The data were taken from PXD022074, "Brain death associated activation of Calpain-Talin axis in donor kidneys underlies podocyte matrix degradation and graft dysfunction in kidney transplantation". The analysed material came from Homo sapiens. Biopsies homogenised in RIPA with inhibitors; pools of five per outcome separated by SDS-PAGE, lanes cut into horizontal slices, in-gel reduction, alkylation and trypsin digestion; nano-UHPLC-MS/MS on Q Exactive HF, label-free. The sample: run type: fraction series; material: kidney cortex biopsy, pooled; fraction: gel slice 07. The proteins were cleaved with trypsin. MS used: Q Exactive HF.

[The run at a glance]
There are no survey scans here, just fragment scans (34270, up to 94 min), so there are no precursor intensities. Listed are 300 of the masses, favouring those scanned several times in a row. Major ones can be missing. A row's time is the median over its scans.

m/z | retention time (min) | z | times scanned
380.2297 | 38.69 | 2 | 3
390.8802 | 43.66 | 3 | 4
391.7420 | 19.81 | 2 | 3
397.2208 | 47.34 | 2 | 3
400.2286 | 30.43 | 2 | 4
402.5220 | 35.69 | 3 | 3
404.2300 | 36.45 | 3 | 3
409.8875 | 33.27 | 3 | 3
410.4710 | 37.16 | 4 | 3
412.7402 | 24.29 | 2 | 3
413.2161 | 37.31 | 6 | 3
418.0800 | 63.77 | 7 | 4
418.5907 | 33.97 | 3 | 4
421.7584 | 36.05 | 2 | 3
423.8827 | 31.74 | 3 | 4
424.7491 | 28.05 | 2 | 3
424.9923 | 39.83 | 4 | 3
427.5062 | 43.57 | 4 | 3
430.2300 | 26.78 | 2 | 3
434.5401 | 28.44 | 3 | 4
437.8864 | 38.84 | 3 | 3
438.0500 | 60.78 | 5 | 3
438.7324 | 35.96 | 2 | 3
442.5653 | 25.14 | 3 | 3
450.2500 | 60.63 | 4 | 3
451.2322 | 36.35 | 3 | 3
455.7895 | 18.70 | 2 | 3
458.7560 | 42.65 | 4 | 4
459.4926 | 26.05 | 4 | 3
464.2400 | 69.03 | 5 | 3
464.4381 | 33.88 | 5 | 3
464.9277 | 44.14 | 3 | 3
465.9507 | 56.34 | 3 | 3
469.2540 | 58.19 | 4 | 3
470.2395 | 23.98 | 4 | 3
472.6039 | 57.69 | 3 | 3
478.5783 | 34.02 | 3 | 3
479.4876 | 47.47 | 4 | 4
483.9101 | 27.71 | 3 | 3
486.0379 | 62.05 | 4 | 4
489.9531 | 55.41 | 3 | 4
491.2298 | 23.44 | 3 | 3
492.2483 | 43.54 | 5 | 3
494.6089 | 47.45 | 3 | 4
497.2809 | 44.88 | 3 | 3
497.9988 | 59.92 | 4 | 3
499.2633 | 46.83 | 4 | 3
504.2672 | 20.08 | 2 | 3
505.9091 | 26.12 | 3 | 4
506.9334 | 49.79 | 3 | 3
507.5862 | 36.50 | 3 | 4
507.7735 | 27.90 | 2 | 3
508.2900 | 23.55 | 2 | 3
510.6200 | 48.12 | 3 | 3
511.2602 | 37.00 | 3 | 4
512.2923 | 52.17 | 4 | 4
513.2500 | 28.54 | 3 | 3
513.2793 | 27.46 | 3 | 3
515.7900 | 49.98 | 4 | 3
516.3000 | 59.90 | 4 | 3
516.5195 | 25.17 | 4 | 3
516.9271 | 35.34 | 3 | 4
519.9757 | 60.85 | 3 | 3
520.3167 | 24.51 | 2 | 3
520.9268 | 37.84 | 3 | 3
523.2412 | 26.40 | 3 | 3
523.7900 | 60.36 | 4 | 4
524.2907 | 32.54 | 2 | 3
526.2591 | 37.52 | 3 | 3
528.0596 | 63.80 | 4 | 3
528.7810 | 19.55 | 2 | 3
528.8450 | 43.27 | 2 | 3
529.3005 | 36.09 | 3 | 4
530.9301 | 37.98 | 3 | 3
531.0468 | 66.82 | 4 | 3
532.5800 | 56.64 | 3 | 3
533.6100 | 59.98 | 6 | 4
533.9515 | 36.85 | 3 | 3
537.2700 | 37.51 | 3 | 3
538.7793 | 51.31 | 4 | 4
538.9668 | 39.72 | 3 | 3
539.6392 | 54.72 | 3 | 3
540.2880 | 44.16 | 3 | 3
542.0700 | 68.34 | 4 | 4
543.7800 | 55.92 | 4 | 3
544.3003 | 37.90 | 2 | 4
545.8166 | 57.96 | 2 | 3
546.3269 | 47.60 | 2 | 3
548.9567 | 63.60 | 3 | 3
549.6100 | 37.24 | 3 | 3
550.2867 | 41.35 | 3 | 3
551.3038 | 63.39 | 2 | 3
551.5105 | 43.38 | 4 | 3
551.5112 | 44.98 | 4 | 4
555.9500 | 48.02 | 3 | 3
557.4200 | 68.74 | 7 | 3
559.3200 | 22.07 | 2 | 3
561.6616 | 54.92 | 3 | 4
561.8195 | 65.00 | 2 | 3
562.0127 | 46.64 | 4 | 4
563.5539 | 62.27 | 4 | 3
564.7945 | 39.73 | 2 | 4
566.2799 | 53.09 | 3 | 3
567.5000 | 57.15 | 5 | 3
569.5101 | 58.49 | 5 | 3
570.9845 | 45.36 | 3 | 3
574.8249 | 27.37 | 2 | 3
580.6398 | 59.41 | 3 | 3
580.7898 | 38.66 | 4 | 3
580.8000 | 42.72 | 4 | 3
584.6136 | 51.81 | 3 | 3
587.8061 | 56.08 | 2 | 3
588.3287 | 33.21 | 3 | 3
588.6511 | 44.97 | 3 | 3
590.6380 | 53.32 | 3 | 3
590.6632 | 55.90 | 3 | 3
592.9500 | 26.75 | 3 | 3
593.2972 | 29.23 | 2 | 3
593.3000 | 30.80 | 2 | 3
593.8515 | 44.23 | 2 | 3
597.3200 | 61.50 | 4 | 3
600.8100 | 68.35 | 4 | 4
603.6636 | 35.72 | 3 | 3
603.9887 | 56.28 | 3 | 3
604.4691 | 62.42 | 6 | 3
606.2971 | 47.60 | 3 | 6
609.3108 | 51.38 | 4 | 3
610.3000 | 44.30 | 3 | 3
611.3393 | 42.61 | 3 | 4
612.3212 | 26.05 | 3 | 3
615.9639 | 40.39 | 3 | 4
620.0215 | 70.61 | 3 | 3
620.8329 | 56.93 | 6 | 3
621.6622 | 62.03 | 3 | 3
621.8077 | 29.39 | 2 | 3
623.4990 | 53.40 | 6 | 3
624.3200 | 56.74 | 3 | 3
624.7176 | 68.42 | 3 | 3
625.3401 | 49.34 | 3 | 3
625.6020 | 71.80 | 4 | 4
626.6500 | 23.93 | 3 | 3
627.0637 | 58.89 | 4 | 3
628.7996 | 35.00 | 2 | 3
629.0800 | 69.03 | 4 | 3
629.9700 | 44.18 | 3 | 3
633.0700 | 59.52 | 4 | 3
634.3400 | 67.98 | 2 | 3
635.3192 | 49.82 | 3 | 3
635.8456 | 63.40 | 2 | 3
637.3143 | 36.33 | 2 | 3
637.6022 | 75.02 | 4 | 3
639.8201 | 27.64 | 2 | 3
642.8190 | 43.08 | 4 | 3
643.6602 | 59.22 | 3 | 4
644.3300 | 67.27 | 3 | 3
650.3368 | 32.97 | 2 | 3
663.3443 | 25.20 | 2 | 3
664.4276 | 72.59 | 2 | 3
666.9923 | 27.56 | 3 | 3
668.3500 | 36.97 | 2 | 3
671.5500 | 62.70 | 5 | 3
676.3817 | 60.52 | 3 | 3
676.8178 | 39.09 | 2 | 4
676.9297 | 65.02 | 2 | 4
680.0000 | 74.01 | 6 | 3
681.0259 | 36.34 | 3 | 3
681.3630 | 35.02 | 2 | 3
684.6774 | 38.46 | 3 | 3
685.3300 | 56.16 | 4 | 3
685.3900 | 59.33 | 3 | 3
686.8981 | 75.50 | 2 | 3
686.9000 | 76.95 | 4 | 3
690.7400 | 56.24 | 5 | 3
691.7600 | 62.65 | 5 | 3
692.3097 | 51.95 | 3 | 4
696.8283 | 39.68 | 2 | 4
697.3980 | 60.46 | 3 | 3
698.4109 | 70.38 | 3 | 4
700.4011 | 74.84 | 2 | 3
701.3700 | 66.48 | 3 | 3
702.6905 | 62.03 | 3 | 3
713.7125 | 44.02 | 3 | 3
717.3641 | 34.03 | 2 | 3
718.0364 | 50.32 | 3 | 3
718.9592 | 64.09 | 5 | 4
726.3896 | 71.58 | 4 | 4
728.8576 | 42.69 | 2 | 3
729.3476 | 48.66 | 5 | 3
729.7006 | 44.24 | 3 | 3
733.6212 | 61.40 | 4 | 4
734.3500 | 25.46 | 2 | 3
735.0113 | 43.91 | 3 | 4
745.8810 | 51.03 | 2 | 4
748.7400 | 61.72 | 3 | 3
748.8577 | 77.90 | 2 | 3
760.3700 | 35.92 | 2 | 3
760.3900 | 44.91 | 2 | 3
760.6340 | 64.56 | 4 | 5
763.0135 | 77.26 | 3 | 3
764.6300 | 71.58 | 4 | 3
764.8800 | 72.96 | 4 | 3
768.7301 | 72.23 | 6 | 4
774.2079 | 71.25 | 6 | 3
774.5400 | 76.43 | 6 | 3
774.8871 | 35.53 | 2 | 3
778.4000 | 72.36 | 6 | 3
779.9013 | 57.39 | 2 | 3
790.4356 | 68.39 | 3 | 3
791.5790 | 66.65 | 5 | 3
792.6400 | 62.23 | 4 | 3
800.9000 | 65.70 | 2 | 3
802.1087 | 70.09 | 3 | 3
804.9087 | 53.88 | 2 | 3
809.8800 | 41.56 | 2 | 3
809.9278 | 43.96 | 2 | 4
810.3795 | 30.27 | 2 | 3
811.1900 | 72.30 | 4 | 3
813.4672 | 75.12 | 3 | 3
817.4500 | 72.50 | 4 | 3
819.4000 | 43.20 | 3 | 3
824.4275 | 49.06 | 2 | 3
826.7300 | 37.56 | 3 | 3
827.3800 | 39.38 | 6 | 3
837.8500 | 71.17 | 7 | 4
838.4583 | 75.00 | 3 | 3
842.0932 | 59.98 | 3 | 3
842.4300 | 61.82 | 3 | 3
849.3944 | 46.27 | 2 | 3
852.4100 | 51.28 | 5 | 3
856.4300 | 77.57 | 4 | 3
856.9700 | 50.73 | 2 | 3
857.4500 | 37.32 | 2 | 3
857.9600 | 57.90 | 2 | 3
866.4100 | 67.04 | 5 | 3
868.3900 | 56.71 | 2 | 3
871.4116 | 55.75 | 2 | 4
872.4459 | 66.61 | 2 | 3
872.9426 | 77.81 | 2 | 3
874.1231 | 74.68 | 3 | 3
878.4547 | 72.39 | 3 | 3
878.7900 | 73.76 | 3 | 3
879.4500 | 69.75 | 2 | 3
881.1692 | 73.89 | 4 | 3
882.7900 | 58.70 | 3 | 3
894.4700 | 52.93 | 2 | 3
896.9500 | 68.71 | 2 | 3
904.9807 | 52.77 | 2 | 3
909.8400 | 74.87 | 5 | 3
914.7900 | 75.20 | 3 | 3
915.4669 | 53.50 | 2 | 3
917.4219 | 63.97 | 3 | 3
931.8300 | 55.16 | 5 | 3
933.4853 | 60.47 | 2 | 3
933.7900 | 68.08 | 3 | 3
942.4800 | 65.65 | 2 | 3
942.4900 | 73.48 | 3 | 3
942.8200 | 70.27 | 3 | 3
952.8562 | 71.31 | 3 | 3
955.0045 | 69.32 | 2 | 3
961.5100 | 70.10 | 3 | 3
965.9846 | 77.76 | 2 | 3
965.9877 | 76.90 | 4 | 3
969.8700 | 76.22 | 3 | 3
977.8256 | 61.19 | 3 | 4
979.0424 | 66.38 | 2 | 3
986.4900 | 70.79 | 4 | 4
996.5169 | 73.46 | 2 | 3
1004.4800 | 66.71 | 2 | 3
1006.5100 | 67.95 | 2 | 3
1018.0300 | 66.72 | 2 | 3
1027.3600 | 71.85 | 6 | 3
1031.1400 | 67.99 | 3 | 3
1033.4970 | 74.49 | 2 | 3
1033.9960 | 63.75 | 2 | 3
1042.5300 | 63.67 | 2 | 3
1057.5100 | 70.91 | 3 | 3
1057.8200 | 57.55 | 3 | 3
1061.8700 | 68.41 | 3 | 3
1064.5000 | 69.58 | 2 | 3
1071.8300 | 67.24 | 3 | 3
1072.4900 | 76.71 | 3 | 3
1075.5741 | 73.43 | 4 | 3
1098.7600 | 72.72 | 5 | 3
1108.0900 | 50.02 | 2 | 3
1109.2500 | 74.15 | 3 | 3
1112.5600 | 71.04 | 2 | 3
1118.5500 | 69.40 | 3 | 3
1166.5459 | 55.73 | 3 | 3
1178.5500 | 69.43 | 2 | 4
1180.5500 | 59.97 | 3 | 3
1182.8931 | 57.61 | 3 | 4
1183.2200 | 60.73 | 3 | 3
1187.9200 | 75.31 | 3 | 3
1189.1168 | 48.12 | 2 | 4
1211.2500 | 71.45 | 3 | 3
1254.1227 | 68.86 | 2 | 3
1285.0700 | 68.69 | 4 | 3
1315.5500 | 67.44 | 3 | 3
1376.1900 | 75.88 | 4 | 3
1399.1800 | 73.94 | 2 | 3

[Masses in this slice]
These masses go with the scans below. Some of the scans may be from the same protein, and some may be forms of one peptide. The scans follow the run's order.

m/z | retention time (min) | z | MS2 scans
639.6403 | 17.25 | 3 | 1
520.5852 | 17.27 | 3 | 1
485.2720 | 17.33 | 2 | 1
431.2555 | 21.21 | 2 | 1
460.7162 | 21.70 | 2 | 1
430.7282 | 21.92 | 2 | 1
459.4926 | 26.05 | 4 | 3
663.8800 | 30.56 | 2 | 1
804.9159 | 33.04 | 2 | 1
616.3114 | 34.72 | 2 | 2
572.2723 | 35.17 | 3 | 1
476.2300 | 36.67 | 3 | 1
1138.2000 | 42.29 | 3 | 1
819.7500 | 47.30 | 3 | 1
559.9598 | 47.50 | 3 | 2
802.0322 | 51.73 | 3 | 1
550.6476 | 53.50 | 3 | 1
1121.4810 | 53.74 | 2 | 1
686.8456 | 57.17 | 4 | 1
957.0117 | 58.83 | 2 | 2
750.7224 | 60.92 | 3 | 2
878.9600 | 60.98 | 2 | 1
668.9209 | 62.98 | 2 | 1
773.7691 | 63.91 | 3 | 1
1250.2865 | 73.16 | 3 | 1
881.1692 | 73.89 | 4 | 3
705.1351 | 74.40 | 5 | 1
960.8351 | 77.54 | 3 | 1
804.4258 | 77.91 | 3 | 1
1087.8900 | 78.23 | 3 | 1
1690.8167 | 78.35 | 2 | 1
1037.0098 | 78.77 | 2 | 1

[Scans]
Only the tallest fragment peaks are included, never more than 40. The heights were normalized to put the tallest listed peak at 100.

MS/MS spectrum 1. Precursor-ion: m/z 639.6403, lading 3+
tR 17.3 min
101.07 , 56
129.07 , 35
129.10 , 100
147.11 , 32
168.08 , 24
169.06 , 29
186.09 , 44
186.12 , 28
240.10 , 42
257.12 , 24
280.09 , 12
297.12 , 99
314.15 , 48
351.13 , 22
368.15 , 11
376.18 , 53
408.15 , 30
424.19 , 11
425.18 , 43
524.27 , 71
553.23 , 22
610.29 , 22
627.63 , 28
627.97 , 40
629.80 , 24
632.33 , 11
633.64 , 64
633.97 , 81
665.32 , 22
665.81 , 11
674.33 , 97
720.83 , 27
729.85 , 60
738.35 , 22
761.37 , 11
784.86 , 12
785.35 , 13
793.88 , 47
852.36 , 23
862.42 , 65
Peak labels: 147.11 -> y1, 376.18 -> y4, 632.33 -> y6, 761.37 -> y7, 862.42 -> y8, 524.27 -> y10^2+, 610.29 -> y12^2+, 674.33 -> y14^2+, 738.35 -> y15^2+, 186.09 -> b2, 314.15 -> b3, 129.10 -> y1-18, 629.80 -> y13-18^2+, 665.32 -> y14-18^2+, 665.81 -> y14-17^2+, 729.85 -> y15-17^2+, 793.88 -> y16-17^2+, 168.08 -> b2-18, 169.06 -> b2-17, 297.12 -> b3-17, 424.19 -> b4-18, 425.18 -> b4-17, 553.23 -> b5-17, 852.36 -> b9-18, 101.07 -> a1, 633.64 -> prec-18^3+, 633.97 -> prec-17^3+, 129.07 -> int. AG, 186.12 -> int. GK, 257.12 -> int. QQ
Best hit: QGQQQAGGDGKTEQKGGDK
Reliability: very high, 99%

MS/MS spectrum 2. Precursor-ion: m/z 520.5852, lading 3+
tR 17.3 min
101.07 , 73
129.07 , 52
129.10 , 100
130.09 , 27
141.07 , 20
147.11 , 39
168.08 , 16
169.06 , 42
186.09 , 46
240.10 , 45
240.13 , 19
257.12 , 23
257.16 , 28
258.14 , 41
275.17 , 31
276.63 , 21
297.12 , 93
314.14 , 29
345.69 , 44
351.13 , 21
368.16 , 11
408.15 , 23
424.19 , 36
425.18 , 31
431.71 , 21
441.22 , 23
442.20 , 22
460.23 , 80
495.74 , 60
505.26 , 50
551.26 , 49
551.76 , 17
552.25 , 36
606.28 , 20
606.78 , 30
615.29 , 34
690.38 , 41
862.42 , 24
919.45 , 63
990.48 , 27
Compared with scan 1, this peptide measures about 357.17 Da lighter. Recurring here: that scan's b2, b3 and y1. Shifted by that mass, divided by the ion's charge: scan 1's y6 to 275.17 (y2 here), y8 to 505.26 (y4 here), y10^2+ to 345.69 (y6^2+ here), y12^2+ to 431.71 (y8^2+ here), y14^2+ to 495.74 (y10^2+ here).
Peak labels: 147.11 -> y1, 275.17 -> y2, 505.26 -> y4, 690.38 -> y6, 345.69 -> y6^2+, 862.42 -> y8, 431.71 -> y8^2+, 919.45 -> y9, 460.23 -> y9^2+, 990.48 -> y10, 495.74 -> y10^2+, 186.09 -> b2, 314.14 -> b3, 442.20 -> b4, 129.10 -> y1-18, 130.09 -> y1-17, 257.16 -> y2-18, 258.14 -> y2-17, 551.26 -> y11-17^2+, 615.29 -> y12-17^2+, 168.08 -> b2-18, 169.06 -> b2-17, 297.12 -> b3-17, 424.19 -> b4-18, 425.18 -> b4-17, 552.25 -> b5-18, 101.07 -> a1, 129.07 -> int. AG, 257.12 -> int. QQ
Best hit: QGQQQAGGDGKTEQK
Reliability: very high, 99%

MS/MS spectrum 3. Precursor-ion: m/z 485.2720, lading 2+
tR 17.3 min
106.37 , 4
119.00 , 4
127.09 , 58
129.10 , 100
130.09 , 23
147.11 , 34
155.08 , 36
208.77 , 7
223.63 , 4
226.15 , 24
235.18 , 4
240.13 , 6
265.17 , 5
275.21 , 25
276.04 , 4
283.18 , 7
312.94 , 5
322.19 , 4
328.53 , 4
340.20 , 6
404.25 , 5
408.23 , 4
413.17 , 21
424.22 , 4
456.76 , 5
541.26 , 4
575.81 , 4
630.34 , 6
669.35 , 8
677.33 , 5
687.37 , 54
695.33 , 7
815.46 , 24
Peak labels: 147.11 -> y1, 275.21 -> y2, 404.25 -> y3, 630.34 -> y5, 687.37 -> y6, 815.46 -> y7, 408.23 -> y7^2+, 456.76 -> y8^2+, 155.08 -> b2, 283.18 -> b3, 340.20 -> b4, 695.33 -> b7, 129.10 -> y1-18, 130.09 -> y1-17, 669.35 -> y6-18, 265.17 -> b3-18, 322.19 -> b4-18, 677.33 -> b7-18, 127.09 -> a2, 226.15 -> int. PK, 413.17 -> int. GPEE
Best hit: GPKGPEEKK
Reliability: very high, 99%

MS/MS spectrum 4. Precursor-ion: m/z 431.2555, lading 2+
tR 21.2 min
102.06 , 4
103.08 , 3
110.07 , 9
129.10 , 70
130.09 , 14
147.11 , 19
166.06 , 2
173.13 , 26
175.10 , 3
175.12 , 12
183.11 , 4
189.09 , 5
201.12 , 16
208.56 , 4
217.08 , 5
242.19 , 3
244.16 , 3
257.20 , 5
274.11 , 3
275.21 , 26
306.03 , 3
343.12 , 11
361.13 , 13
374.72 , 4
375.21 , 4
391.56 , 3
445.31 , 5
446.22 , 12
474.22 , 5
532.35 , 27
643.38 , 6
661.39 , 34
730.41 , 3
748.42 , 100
Peak labels: 147.11 -> y1, 275.21 -> y2, 532.35 -> y5, 661.39 -> y6, 748.42 -> y7, 374.72 -> y7^2+, 201.12 -> b2, 474.22 -> b5, 129.10 -> y1-18, 130.09 -> y1-17, 257.20 -> y2-18, 643.38 -> y6-18, 730.41 -> y7-18, 183.11 -> b2-18, 173.13 -> a2, 446.22 -> a5, 189.09 -> int. SE-28, 217.08 -> int. SE, 242.19 -> int. IK, 274.11 -> int. ESG, 361.13 -> int. SESG, 102.06 -> immonium E
Best hit: ISESGIKK
Reliability: very high, 99%

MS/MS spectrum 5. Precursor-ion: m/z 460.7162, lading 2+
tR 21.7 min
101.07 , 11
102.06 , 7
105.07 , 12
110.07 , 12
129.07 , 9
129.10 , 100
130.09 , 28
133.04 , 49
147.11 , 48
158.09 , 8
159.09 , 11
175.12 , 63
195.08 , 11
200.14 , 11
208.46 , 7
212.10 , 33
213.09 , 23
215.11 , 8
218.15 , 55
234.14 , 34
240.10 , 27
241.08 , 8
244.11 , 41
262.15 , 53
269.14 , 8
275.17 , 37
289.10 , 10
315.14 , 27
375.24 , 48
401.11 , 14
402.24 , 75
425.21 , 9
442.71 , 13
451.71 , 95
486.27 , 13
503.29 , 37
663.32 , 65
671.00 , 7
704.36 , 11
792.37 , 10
Peak labels: 175.12 -> y1, 262.15 -> y2, 375.24 -> y3, 503.29 -> y4, 663.32 -> y5, 792.37 -> y6, 158.09 -> y1-17, 486.27 -> y4-17, 240.10 -> b2-18, 241.08 -> b2-17, 401.11 -> b3-17, 101.07 -> a1, 451.71 -> prec-18^2+, 102.06 -> immonium E, 133.04 -> immonium C(cam)
Best hit: QEC[Carbamidomethyl]QLSR
Reliability: very high, 99%

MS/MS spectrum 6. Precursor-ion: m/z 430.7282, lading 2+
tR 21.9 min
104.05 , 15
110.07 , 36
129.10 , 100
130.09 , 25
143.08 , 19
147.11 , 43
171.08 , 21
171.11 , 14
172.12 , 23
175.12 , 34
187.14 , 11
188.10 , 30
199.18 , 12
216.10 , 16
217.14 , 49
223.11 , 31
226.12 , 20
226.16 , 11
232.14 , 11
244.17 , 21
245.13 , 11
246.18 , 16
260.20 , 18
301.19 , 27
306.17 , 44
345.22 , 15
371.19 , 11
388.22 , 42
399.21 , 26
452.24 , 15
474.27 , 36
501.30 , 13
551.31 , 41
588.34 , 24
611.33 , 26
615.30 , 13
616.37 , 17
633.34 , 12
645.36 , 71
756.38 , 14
Peak labels: 147.11 -> y1, 244.17 -> y2, 301.19 -> y3, 388.22 -> y4, 501.30 -> y5, 588.34 -> y6, 645.36 -> y7, 216.10 -> b2, 129.10 -> y1-18, 130.09 -> y1-17, 226.16 -> y2-18, 371.19 -> y4-17, 188.10 -> a2
Best hit: NTGSISGPK
Reliability: very high, 99%

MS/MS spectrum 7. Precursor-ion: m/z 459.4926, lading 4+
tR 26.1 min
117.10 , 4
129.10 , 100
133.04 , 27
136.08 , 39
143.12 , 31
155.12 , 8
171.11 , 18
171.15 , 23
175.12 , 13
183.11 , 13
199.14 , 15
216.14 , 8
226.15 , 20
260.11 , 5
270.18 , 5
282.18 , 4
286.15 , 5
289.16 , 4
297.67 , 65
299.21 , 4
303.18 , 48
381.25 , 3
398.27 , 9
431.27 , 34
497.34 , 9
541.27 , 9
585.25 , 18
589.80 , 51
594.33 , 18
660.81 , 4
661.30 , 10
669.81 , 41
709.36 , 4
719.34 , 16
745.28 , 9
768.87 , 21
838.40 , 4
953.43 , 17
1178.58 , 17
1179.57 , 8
Peak labels: 175.12 -> y1, 289.16 -> y2, 541.27 -> y10^2+, 1178.58 -> y11, 589.80 -> y11^2+, 709.36 -> y14-18^2+, 136.08 -> immonium Y
Best hit: TSLPTVGPSGLYSPSTNR via the M+1 peak
Reliability: low, 40%

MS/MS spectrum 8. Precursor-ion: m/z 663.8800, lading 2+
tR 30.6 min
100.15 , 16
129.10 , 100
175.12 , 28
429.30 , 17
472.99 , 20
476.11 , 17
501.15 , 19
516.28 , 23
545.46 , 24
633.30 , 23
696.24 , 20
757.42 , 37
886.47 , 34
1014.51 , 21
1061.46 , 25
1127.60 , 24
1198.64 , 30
Peak labels: 175.12 -> y1, 516.28 -> y5, 757.42 -> y7, 886.47 -> y8, 1014.51 -> y9, 1127.60 -> y10, 1198.64 -> y11
Best hit: KALQELQAAQAR
Reliability: very high, 99%

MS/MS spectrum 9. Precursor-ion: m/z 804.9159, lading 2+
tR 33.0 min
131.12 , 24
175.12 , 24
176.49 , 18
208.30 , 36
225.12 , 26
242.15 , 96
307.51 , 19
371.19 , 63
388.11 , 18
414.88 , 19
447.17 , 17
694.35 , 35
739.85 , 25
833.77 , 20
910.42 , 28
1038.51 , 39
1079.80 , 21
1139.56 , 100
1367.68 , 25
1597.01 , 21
Peak labels: 175.12 -> y1, 694.35 -> y5, 910.42 -> y7, 1038.51 -> y8, 1139.56 -> y9, 1367.68 -> y11, 242.15 -> b2, 371.19 -> b3, 739.85 -> y12-17^2+, 225.12 -> b2-17
Best hit: LQEVTKTDQDLYR
Reliability: very high, 99%

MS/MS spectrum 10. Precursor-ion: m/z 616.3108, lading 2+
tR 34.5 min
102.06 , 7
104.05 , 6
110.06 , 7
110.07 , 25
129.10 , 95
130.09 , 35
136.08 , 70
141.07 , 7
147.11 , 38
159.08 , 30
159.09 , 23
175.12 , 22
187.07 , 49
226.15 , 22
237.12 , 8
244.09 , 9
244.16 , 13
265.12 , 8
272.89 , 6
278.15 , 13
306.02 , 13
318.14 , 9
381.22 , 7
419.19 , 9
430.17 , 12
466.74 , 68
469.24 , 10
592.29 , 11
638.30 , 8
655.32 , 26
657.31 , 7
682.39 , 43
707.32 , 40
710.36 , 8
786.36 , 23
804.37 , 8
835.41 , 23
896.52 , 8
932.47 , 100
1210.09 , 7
Peak labels: 147.11 -> y1, 278.15 -> y2, 592.29 -> y4, 707.32 -> y5, 835.41 -> y6, 932.47 -> y7, 466.74 -> y7^2+, 187.07 -> b2, 129.10 -> y1-18, 130.09 -> y1-17, 159.08 -> a2, 226.15 -> int. PK, 244.09 -> int. DQ, 430.17 -> int. DQW, 469.24 -> int. PKDQ, 655.32 -> int. PKDQW, 786.36 -> int. PKDQWM, 102.06 -> immonium E, 104.05 -> immonium M, 159.09 -> immonium W
Best hit: GEIPKDQWMK
Reliability: very high, 99%

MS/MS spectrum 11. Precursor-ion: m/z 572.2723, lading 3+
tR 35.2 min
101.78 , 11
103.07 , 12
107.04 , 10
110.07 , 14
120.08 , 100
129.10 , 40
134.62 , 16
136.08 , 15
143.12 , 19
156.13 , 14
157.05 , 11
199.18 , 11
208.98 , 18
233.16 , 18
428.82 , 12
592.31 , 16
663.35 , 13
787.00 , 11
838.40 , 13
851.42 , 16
Peak labels: 592.31 -> y6, 663.35 -> y7, 851.42 -> y9, 233.16 -> a2, 110.07 -> immonium H, 120.08 -> immonium F, 136.08 -> immonium Y
Best hit: FLDTSHYSTAGSSSVR
Reliability: low, 60%

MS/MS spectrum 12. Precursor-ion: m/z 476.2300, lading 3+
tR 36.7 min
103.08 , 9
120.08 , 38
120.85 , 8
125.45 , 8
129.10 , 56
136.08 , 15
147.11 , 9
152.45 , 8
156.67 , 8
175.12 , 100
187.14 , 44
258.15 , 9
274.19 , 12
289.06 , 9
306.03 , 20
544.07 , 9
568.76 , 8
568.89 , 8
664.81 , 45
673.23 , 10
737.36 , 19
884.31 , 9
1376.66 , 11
Peak labels: none
Best hit: no confident match

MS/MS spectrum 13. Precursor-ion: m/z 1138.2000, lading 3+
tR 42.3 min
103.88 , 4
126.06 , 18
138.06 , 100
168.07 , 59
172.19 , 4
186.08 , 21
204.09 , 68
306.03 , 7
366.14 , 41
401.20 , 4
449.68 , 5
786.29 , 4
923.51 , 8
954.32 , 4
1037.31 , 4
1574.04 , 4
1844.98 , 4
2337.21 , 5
Peak labels: none
Best hit: no confident match

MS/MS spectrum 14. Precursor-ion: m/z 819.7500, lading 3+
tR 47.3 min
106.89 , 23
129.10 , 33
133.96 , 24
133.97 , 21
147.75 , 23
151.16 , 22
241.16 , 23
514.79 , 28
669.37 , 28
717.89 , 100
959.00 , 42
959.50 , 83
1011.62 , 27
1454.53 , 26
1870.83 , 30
Peak labels: 514.79 -> y9^2+, 669.37 -> y12^2+, 717.89 -> y13^2+, 959.00 -> y17^2+, 959.50 -> y17^2+ isotope
Best hit: QADPQPQAWPPPDSPVRVDTVR via the M+1 peak
Reliability: low, 55%

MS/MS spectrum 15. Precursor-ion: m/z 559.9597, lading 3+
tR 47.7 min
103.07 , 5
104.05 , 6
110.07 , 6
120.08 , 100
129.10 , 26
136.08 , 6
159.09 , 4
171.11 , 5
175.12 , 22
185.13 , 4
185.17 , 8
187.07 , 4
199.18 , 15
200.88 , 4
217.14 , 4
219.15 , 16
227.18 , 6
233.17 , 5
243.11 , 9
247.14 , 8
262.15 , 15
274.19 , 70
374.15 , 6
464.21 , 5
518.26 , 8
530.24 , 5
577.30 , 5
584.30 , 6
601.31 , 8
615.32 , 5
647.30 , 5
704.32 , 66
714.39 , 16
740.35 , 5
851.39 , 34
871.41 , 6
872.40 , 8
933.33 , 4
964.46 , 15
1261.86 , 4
Peak labels: 175.12 -> y1, 274.19 -> y2, 518.26 -> y4, 647.30 -> y5, 704.32 -> y6, 851.39 -> y7, 964.46 -> y8, 601.31 -> b5, 714.39 -> b6, 187.07 -> int. GE, 199.18 -> int. IL-28, 227.18 -> int. IL, 243.11 -> int. NQ, 374.15 -> int. NQM, 104.05 -> immonium M, 120.08 -> immonium F
Best hit: VKNQMILFGEEDVR
Reliability: very high, 99%

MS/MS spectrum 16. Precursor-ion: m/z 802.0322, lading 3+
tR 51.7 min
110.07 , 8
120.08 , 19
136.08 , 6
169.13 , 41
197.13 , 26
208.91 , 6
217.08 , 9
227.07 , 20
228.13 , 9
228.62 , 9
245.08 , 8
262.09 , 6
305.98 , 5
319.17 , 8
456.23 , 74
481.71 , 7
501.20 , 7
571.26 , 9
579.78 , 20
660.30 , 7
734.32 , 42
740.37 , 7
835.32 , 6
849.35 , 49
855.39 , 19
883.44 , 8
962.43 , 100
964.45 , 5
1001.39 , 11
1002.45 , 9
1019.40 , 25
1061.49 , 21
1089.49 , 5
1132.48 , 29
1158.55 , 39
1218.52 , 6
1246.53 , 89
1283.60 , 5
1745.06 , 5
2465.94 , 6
Peak labels: 319.17 -> y3, 456.23 -> y4, 228.62 -> y4^2+, 571.26 -> y5, 734.32 -> y6, 849.35 -> y7, 962.43 -> y8, 481.71 -> y8^2+, 1061.49 -> y9, 1158.55 -> y10, 579.78 -> y10^2+, 245.08 -> b2, 835.32 -> b7, 1019.40 -> b9, 1132.48 -> b10, 1246.53 -> b11, 227.07 -> b2-18, 1001.39 -> b9-18, 501.20 -> b9-18^2+, 217.08 -> a2, 169.13 -> int. PV-28, 197.13 -> int. PV, 228.13 -> int. LN, 110.07 -> immonium H, 120.08 -> immonium F, 136.08 -> immonium Y
Best hit: [Acetyl]-DSFDDRGPSLNPVLDYDHGSR
Reliability: high, 85%

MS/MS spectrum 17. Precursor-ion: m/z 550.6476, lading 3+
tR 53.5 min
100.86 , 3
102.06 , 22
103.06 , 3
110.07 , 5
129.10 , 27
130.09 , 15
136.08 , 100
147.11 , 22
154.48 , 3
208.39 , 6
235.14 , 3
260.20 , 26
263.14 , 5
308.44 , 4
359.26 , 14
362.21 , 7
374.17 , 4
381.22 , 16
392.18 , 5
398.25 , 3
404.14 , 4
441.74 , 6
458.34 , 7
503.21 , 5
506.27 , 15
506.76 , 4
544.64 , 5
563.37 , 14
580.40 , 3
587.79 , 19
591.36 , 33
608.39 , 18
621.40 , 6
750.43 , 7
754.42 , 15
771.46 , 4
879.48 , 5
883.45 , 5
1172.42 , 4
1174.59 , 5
Peak labels: 147.11 -> y1, 260.20 -> y2, 359.26 -> y3, 458.34 -> y4, 621.40 -> y5, 750.43 -> y6, 879.48 -> y7, 398.25 -> b3, 608.39 -> b5, 771.46 -> b6, 129.10 -> y1-18, 130.09 -> y1-17, 381.22 -> b3-17, 591.36 -> b5-17, 754.42 -> b6-17, 883.45 -> b7-17, 441.74 -> b7-18^2+, 506.27 -> b8-18^2+, 506.76 -> b8-17^2+, 1174.59 -> b9-18, 587.79 -> b9-18^2+, 544.64 -> prec-18^3+, 263.14 -> int. YV, 362.21 -> int. YVV, 374.17 -> int. EYV-18, 392.18 -> int. EYV, 102.06 -> immonium E, 136.08 -> immonium Y
Best hit: QLRPLYEEYVVLK
Reliability: very high, 99%

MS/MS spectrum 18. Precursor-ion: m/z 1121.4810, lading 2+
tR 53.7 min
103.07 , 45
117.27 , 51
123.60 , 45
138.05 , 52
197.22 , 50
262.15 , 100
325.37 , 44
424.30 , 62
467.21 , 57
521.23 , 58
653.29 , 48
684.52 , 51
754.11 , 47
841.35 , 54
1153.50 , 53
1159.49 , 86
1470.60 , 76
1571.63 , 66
Peak labels: 262.15 -> y2, 521.23 -> y5, 1153.50 -> y11, 1470.60 -> y14, 1571.63 -> y15, 467.21 -> b5-18, 653.29 -> b6-18, 841.35 -> b8-18
Best hit: GPGSWWTSTESLC[Carbamidomethyl]SNASGDSR
Reliability: high, 90%

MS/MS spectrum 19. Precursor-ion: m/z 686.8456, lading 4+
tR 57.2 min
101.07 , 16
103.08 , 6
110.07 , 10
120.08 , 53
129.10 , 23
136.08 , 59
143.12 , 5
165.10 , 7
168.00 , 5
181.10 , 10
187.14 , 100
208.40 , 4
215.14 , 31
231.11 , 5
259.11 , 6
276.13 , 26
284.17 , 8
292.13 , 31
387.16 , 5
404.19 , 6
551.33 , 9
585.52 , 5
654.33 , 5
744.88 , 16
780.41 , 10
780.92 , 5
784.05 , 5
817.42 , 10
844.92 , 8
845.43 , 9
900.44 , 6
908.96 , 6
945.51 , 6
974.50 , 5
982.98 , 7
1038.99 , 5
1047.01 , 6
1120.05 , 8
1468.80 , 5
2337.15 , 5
Peak labels: 284.17 -> y2, 551.33 -> y5, 817.42 -> y7, 945.51 -> y8, 744.88 -> y13^2+, 780.41 -> y14^2+, 844.92 -> y15^2+, 908.96 -> y16^2+, 1120.05 -> y19^2+, 215.14 -> b2, 129.10 -> y1-18, 900.44 -> y16-17^2+, 187.14 -> a2, 276.13 -> int. QF, 292.13 -> int. YQ, 404.19 -> int. QFQ, 101.07 -> immonium Q, 110.07 -> immonium H, 120.08 -> immonium F, 136.08 -> immonium Y
Best hit: TLYQFQFQEALC[Carbamidomethyl]QAAKHEGPLHK
Reliability: high, 90%

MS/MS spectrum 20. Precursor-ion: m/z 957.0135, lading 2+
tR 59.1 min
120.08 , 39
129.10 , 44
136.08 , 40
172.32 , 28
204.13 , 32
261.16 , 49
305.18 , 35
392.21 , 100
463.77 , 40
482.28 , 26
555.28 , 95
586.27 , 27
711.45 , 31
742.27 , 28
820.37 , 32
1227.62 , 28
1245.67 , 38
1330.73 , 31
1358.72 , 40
Peak labels: 204.13 -> y2, 305.18 -> y3, 392.21 -> y4, 555.28 -> y5, 711.45 -> b6, 463.77 -> b8^2+, 1245.67 -> b11, 129.10 -> y1-18, 136.08 -> immonium Y
Best hit: RLNTILNTMSTIYSTGK
Reliability: high, 90%

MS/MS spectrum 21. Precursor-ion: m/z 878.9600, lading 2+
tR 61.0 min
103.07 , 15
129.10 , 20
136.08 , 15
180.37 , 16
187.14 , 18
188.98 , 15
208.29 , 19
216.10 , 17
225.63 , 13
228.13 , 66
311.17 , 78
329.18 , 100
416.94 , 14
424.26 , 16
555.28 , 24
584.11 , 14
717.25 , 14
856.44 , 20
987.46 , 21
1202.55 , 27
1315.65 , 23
Peak labels: 555.28 -> y5, 856.44 -> y8, 987.46 -> y9, 1202.55 -> y11, 1315.65 -> y12, 228.13 -> b2, 329.18 -> b3, 129.10 -> y1-18, 311.17 -> b3-18, 424.26 -> b4-18, 216.10 -> int. NT, 136.08 -> immonium Y
Best hit: LNTILNTMSTIYSTGK
Reliability: high, 90%

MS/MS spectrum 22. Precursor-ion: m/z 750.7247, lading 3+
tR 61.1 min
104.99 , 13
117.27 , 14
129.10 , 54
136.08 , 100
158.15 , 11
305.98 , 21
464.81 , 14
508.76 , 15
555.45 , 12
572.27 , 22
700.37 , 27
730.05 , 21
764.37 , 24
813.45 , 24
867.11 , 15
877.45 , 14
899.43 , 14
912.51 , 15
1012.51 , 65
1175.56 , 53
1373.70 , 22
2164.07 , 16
Peak labels: 764.37 -> y6, 877.45 -> y7, 1012.51 -> b8, 1175.56 -> b9, 1373.70 -> b11, 572.27 -> y5-64, 700.37 -> y6-64, 813.45 -> y7-64, 136.08 -> immonium Y
Best hit: [Gln->pyro-Glu]-QLRPLYEEYVVLKNEM[Oxidation]AR
Reliability: low, 60%

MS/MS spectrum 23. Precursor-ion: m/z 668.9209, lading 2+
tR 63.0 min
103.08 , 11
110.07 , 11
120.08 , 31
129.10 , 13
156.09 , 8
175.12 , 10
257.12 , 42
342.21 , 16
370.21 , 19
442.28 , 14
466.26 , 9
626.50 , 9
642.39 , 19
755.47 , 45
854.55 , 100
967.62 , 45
Peak labels: 175.12 -> y1, 442.28 -> y4, 642.39 -> y6, 755.47 -> y7, 854.55 -> y8, 967.62 -> y9, 257.12 -> b3, 370.21 -> b4, 466.26 -> b5-17, 342.21 -> a4
Best hit: AANLIVLSLPVAR
Reliability: very high, 99%

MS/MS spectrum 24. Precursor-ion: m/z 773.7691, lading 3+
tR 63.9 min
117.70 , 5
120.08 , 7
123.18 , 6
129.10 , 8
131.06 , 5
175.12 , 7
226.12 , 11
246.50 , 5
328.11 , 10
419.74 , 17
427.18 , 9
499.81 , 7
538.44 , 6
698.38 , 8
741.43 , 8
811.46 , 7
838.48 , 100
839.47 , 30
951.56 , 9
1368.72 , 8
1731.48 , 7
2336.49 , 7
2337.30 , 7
Peak labels: 175.12 -> y1, 741.43 -> y6, 838.48 -> y7, 419.74 -> y7^2+, 951.56 -> y8, 1368.72 -> b13, 328.11 -> b3-18, 427.18 -> b4-18, 226.12 -> int. PQ
Best hit: ESEVLIGNLGDKLIPPQDILR
Reliability: low, 60%

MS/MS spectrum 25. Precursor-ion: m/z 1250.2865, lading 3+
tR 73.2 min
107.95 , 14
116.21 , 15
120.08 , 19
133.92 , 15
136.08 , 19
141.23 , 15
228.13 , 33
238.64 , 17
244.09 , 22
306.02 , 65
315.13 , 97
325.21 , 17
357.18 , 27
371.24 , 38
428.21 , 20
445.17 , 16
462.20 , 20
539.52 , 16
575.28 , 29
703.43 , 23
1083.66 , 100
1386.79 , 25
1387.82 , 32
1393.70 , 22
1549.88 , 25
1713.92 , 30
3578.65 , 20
Peak labels: 371.24 -> y3, 703.43 -> y6, 1083.66 -> y10, 1386.79 -> y13, 1549.88 -> y14, 228.13 -> b2, 357.18 -> b3, 428.21 -> b4, 575.28 -> b5, 244.09 -> int. NE, 315.13 -> int. NEA, 462.20 -> int. NEAF, 120.08 -> immonium F, 136.08 -> immonium Y
Best hit: INEAFIEM[Oxidation]ATTEDAQAAVDYYTTTPALVFGKPVR
Reliability: high, 90%

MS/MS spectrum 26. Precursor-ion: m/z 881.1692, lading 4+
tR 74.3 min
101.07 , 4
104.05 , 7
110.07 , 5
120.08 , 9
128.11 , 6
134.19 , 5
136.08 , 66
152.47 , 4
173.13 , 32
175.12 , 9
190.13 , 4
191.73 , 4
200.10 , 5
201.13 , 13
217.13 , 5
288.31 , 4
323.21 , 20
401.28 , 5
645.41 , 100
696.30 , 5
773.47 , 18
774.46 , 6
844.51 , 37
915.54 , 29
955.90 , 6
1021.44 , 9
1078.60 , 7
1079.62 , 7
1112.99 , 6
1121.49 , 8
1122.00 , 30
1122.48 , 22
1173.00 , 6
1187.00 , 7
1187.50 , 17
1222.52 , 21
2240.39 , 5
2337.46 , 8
Peak labels: 175.12 -> y1, 401.28 -> y3, 645.41 -> y5, 323.21 -> y5^2+, 773.47 -> y6, 844.51 -> y7, 915.54 -> y8, 1078.60 -> y9, 201.13 -> b2, 1121.49 -> b19^2+, 1187.00 -> b20^2+, 1222.52 -> b21^2+, 1112.99 -> b19-17^2+, 173.13 -> a2, 200.10 -> int. AQ, 101.07 -> immonium Q, 104.05 -> immonium M, 110.07 -> immonium H, 120.08 -> immonium F, 136.08 -> immonium Y, 1187.50 -> b20^2+ isotope
Best hit: VTMDDFLTAHHEMGHIQYDMAYAAQPFLLR
Reliability: high, 90%

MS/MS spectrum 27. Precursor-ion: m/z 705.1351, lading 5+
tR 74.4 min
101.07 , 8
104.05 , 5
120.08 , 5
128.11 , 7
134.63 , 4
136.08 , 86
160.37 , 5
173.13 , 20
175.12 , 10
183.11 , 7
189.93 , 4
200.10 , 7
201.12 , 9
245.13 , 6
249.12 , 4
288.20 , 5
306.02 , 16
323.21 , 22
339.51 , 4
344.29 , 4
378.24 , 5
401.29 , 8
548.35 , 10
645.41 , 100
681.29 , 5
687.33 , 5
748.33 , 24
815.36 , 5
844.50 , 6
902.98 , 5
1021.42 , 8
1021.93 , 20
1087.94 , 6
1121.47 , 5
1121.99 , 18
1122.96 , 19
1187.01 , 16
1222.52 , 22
Same neutral mass as scan 26, at another charge and at about the same time. Recurring here: scan 26's b19^2+, b20^2+, b21^2+, y1, y3, y5, y5^2+ and y7.
Peak labels: 175.12 -> y1, 288.20 -> y2, 401.29 -> y3, 548.35 -> y4, 645.41 -> y5, 323.21 -> y5^2+, 844.50 -> y7, 201.12 -> b2, 1121.47 -> b19^2+, 1187.01 -> b20^2+, 1222.52 -> b21^2+, 815.36 -> b21^3+, 183.11 -> b2-18, 173.13 -> a2, 200.10 -> int. AQ, 245.13 -> int. PF, 101.07 -> immonium Q, 104.05 -> immonium M, 120.08 -> immonium F, 136.08 -> immonium Y
Best hit: VTMDDFLTAHHEMGHIQYDMAYAAQPFLLR
Reliability: high, 90%

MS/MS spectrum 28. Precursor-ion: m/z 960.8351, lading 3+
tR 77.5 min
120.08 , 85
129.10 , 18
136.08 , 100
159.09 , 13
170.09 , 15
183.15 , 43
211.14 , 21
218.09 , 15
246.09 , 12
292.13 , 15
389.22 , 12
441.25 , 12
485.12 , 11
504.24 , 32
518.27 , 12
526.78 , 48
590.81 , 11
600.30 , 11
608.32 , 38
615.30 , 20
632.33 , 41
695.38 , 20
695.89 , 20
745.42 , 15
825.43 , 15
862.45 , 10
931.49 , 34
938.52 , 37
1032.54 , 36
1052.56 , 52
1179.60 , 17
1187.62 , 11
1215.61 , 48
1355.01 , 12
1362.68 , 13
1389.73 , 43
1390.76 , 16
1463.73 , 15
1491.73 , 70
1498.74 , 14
Peak labels: 389.22 -> y3, 504.24 -> y4, 632.33 -> y5, 745.42 -> y6, 931.49 -> y7, 1032.54 -> y8, 1179.60 -> y9, 1389.73 -> y11, 695.38 -> y11^2+, 246.09 -> b2, 615.30 -> b5, 825.43 -> b7, 938.52 -> b8, 1052.56 -> b9, 526.78 -> b9^2+, 1215.61 -> b10, 608.32 -> b10^2+, 1362.68 -> b11, 1491.73 -> b12, 129.10 -> y1-18, 518.27 -> b9-17^2+, 218.09 -> a2, 1187.62 -> a10, 183.15 -> int. PL-28, 211.14 -> int. PL, 120.08 -> immonium F, 136.08 -> immonium Y, 159.09 -> immonium W
Best hit: NMNVRPLLNYFEPLFTWLKDQNK
Reliability: very high, 99%

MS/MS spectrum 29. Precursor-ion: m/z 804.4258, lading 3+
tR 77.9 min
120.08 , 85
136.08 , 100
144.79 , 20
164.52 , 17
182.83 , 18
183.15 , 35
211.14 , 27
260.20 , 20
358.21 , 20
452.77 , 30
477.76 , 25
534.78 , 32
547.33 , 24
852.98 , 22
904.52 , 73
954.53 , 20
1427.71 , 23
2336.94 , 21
Peak labels: 260.20 -> y2, 547.33 -> y4, 904.52 -> y7, 452.77 -> y7^2+, 954.53 -> b8, 477.76 -> b8^2+, 534.78 -> b9^2+, 183.15 -> int. PL-28, 211.14 -> int. PL, 358.21 -> int. PLF, 120.08 -> immonium F, 136.08 -> immonium Y
Best hit: NM[Oxidation]NVRPLLNYFEPLFTWLK
Reliability: high, 90%

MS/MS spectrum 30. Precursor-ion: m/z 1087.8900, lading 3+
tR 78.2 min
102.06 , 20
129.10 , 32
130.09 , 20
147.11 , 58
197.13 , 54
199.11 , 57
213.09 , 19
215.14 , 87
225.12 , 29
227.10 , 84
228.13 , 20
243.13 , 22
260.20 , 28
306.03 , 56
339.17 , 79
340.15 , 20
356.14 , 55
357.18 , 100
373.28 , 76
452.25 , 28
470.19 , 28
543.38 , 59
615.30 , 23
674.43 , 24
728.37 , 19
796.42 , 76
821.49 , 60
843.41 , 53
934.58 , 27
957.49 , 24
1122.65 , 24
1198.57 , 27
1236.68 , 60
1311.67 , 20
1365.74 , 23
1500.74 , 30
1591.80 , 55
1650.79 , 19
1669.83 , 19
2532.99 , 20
Peak labels: 147.11 -> y1, 260.20 -> y2, 373.28 -> y3, 543.38 -> y5, 674.43 -> y6, 821.49 -> y7, 934.58 -> y8, 1122.65 -> y10, 1365.74 -> y12, 796.42 -> y14^2+, 243.13 -> b2, 357.18 -> b3, 1311.67 -> b11, 1500.74 -> b26^2+, 129.10 -> y1-18, 130.09 -> y1-17, 225.12 -> b2-18, 339.17 -> b3-18, 340.15 -> b3-17, 452.25 -> b4-18, 102.06 -> a1, 215.14 -> a2, 199.11 -> int. PE-28, 213.09 -> int. DP, 227.10 -> int. PE, 228.13 -> int. IN, 356.14 -> int. PEE, 470.19 -> int. PEEN
Best hit: EINLQDIKEDLELDPEENSTLFMGILIK via the M+2 peak
Reliability: high, 85%

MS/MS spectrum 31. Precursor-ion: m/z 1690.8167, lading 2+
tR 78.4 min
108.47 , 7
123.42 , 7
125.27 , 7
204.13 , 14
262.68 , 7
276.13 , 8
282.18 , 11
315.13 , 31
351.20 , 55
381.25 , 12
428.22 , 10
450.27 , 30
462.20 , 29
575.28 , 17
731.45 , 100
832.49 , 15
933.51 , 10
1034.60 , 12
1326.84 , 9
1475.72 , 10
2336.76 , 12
Peak labels: 204.13 -> y2, 351.20 -> y3, 450.27 -> y4, 731.45 -> y7, 832.49 -> y8, 1034.60 -> y10, 1475.72 -> y13, 428.22 -> b4, 575.28 -> b5, 315.13 -> int. NEA, 381.25 -> int. PALV, 462.20 -> int. NEAF
Best hit: INEAFIEMATTEDAQAAVDYYTTTPALVFGK
Reliability: high, 90%

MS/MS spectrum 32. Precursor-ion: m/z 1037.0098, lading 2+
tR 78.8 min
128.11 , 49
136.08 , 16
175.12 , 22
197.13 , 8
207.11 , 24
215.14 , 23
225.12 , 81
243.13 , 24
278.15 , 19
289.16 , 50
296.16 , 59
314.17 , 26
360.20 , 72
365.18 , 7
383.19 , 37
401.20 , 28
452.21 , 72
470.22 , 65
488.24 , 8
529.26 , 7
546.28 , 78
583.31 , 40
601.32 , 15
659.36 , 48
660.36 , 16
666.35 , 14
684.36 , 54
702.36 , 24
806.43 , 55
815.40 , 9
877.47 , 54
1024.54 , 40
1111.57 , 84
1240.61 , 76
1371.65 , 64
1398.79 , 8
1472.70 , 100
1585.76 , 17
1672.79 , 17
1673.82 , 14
Peak labels: 175.12 -> y1, 289.16 -> y3, 360.20 -> y4, 546.28 -> y5, 659.36 -> y6, 806.43 -> y7, 877.47 -> y8, 1024.54 -> y9, 1111.57 -> y10, 1240.61 -> y11, 1371.65 -> y12, 1472.70 -> y13, 243.13 -> b2, 314.17 -> b3, 401.20 -> b4, 488.24 -> b5, 601.32 -> b6, 702.36 -> b7, 529.26 -> y5-17, 225.12 -> b2-18, 296.16 -> b3-18, 383.19 -> b4-18, 470.22 -> b5-18, 583.31 -> b6-18, 684.36 -> b7-18, 815.40 -> b8-18, 128.11 -> a1, 215.14 -> a2
Best hit: [Acetyl]-LSASSLTMESFAFLWAGGR
Reliability: high, 90%

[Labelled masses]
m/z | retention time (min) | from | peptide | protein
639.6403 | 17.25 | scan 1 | QGQQQAGGDGKTEQKGGDK | a variant or close relative of HNRNPU
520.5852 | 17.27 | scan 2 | QGQQQAGGDGKTEQK | a variant or close relative of HNRNPU
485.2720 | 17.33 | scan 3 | GPKGPEEKK | HNRNPU
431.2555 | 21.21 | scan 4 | ISESGIKK | EXOC4
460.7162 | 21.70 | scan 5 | QEC[Carbamidomethyl]QLSR | KANK2
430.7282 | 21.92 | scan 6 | NTGSISGPK | SLC12A1
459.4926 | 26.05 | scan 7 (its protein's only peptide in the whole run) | TSLPTVGPSGLYSPSTNR via the M+1 peak (only a guess) | ATF7IP, if the peptide is right (rests on one peptide)
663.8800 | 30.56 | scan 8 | KALQELQAAQAR | KANK2
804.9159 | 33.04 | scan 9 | LQEVTKTDQDLYR | PTPRK
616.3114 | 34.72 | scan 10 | GEIPKDQWMK | ACE2
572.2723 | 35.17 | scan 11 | FLDTSHYSTAGSSSVR (uncertain) | EXOC4, if the peptide is right
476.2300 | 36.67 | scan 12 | not assigned | -
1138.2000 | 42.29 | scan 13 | not assigned | -
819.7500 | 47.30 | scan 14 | QADPQPQAWPPPDSPVRVDTVR via the M+1 peak (uncertain) | KANK2, if the peptide is right
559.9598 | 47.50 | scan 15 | VKNQMILFGEEDVR | ACE2
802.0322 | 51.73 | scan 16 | [Acetyl]-DSFDDRGPSLNPVLDYDHGSR | MATR3
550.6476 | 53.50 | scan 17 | QLRPLYEEYVVLK | ACE2
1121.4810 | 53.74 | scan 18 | GPGSWWTSTESLC[Carbamidomethyl]SNASGDSR | KANK2
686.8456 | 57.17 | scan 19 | TLYQFQFQEALC[Carbamidomethyl]QAAKHEGPLHK | ACE2
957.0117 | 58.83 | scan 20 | RLNTILNTMSTIYSTGK | ACE2
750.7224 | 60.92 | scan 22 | [Gln->pyro-Glu]-QLRPLYEEYVVLKNEM[Oxidation]AR (uncertain) | ACE2, if the peptide is right
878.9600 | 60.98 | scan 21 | LNTILNTMSTIYSTGK | ACE2
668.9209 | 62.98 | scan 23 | AANLIVLSLPVAR | SLC12A1
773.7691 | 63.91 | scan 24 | ESEVLIGNLGDKLIPPQDILR (uncertain) | EXOC4, if the peptide is right
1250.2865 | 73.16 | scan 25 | INEAFIEM[Oxidation]ATTEDAQAAVDYYTTTPALVFGKPVR | MATR3
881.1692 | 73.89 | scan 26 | VTMDDFLTAHHEMGHIQYDMAYAAQPFLLR | ACE2
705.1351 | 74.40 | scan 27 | VTMDDFLTAHHEMGHIQYDMAYAAQPFLLR | ACE2
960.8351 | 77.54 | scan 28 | NMNVRPLLNYFEPLFTWLKDQNK | ACE2
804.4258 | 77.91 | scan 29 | NM[Oxidation]NVRPLLNYFEPLFTWLK | ACE2
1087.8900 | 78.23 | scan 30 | EINLQDIKEDLELDPEENSTLFMGILIK via the M+2 peak | EXOC4
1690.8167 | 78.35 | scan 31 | INEAFIEMATTEDAQAAVDYYTTTPALVFGK | MATR3
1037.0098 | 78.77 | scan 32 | [Acetyl]-LSASSLTMESFAFLWAGGR | HNRNPU

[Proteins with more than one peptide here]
- Scans 1, 2, 3 and 32: 4 peptides of Heterogeneous nuclear ribonucleoprotein U (HNRNPU, Q00839) or of its close relatives.
- Scans 4 and 30: 2 peptides of Exocyst complex component 4 (EXOC4, Q96A65). These scans cover residues 257-284 and 862-869 of its 974 residues. Scans 11 and 24 may belong here too.
- Scans 5, 8 and 18: 3 peptides of KN motif and ankyrin repeat domain-containing protein 2 (KANK2, Q63ZY3). These scans cover residues 76-96, 298-309 and 560-566 of its 851 residues. Scan 14 may belong here too.
- Scans 6 and 23: 2 peptides of Solute carrier family 12 member 1 (SLC12A1, Q13621). These scans cover residues 117-125 and 1049-1061 of its 1099 residues.
- Scans 10, 15, 17, 19, 20, 21, 26, 27, 28 and 29: 9 peptides of Angiotensin-converting enzyme 2 (ACE2, Q9BYF1). These scans cover residues 115-131, 175-187, 364-393, 466-475, 519-541, 578-600 and 658-671 of its 805 residues. Scan 22 may belong here too.
- Scans 16, 25 and 31: 3 peptides of Matrin-3 (MATR3, P43243). These scans cover residues 187-207 and 434-467 of its 847 residues.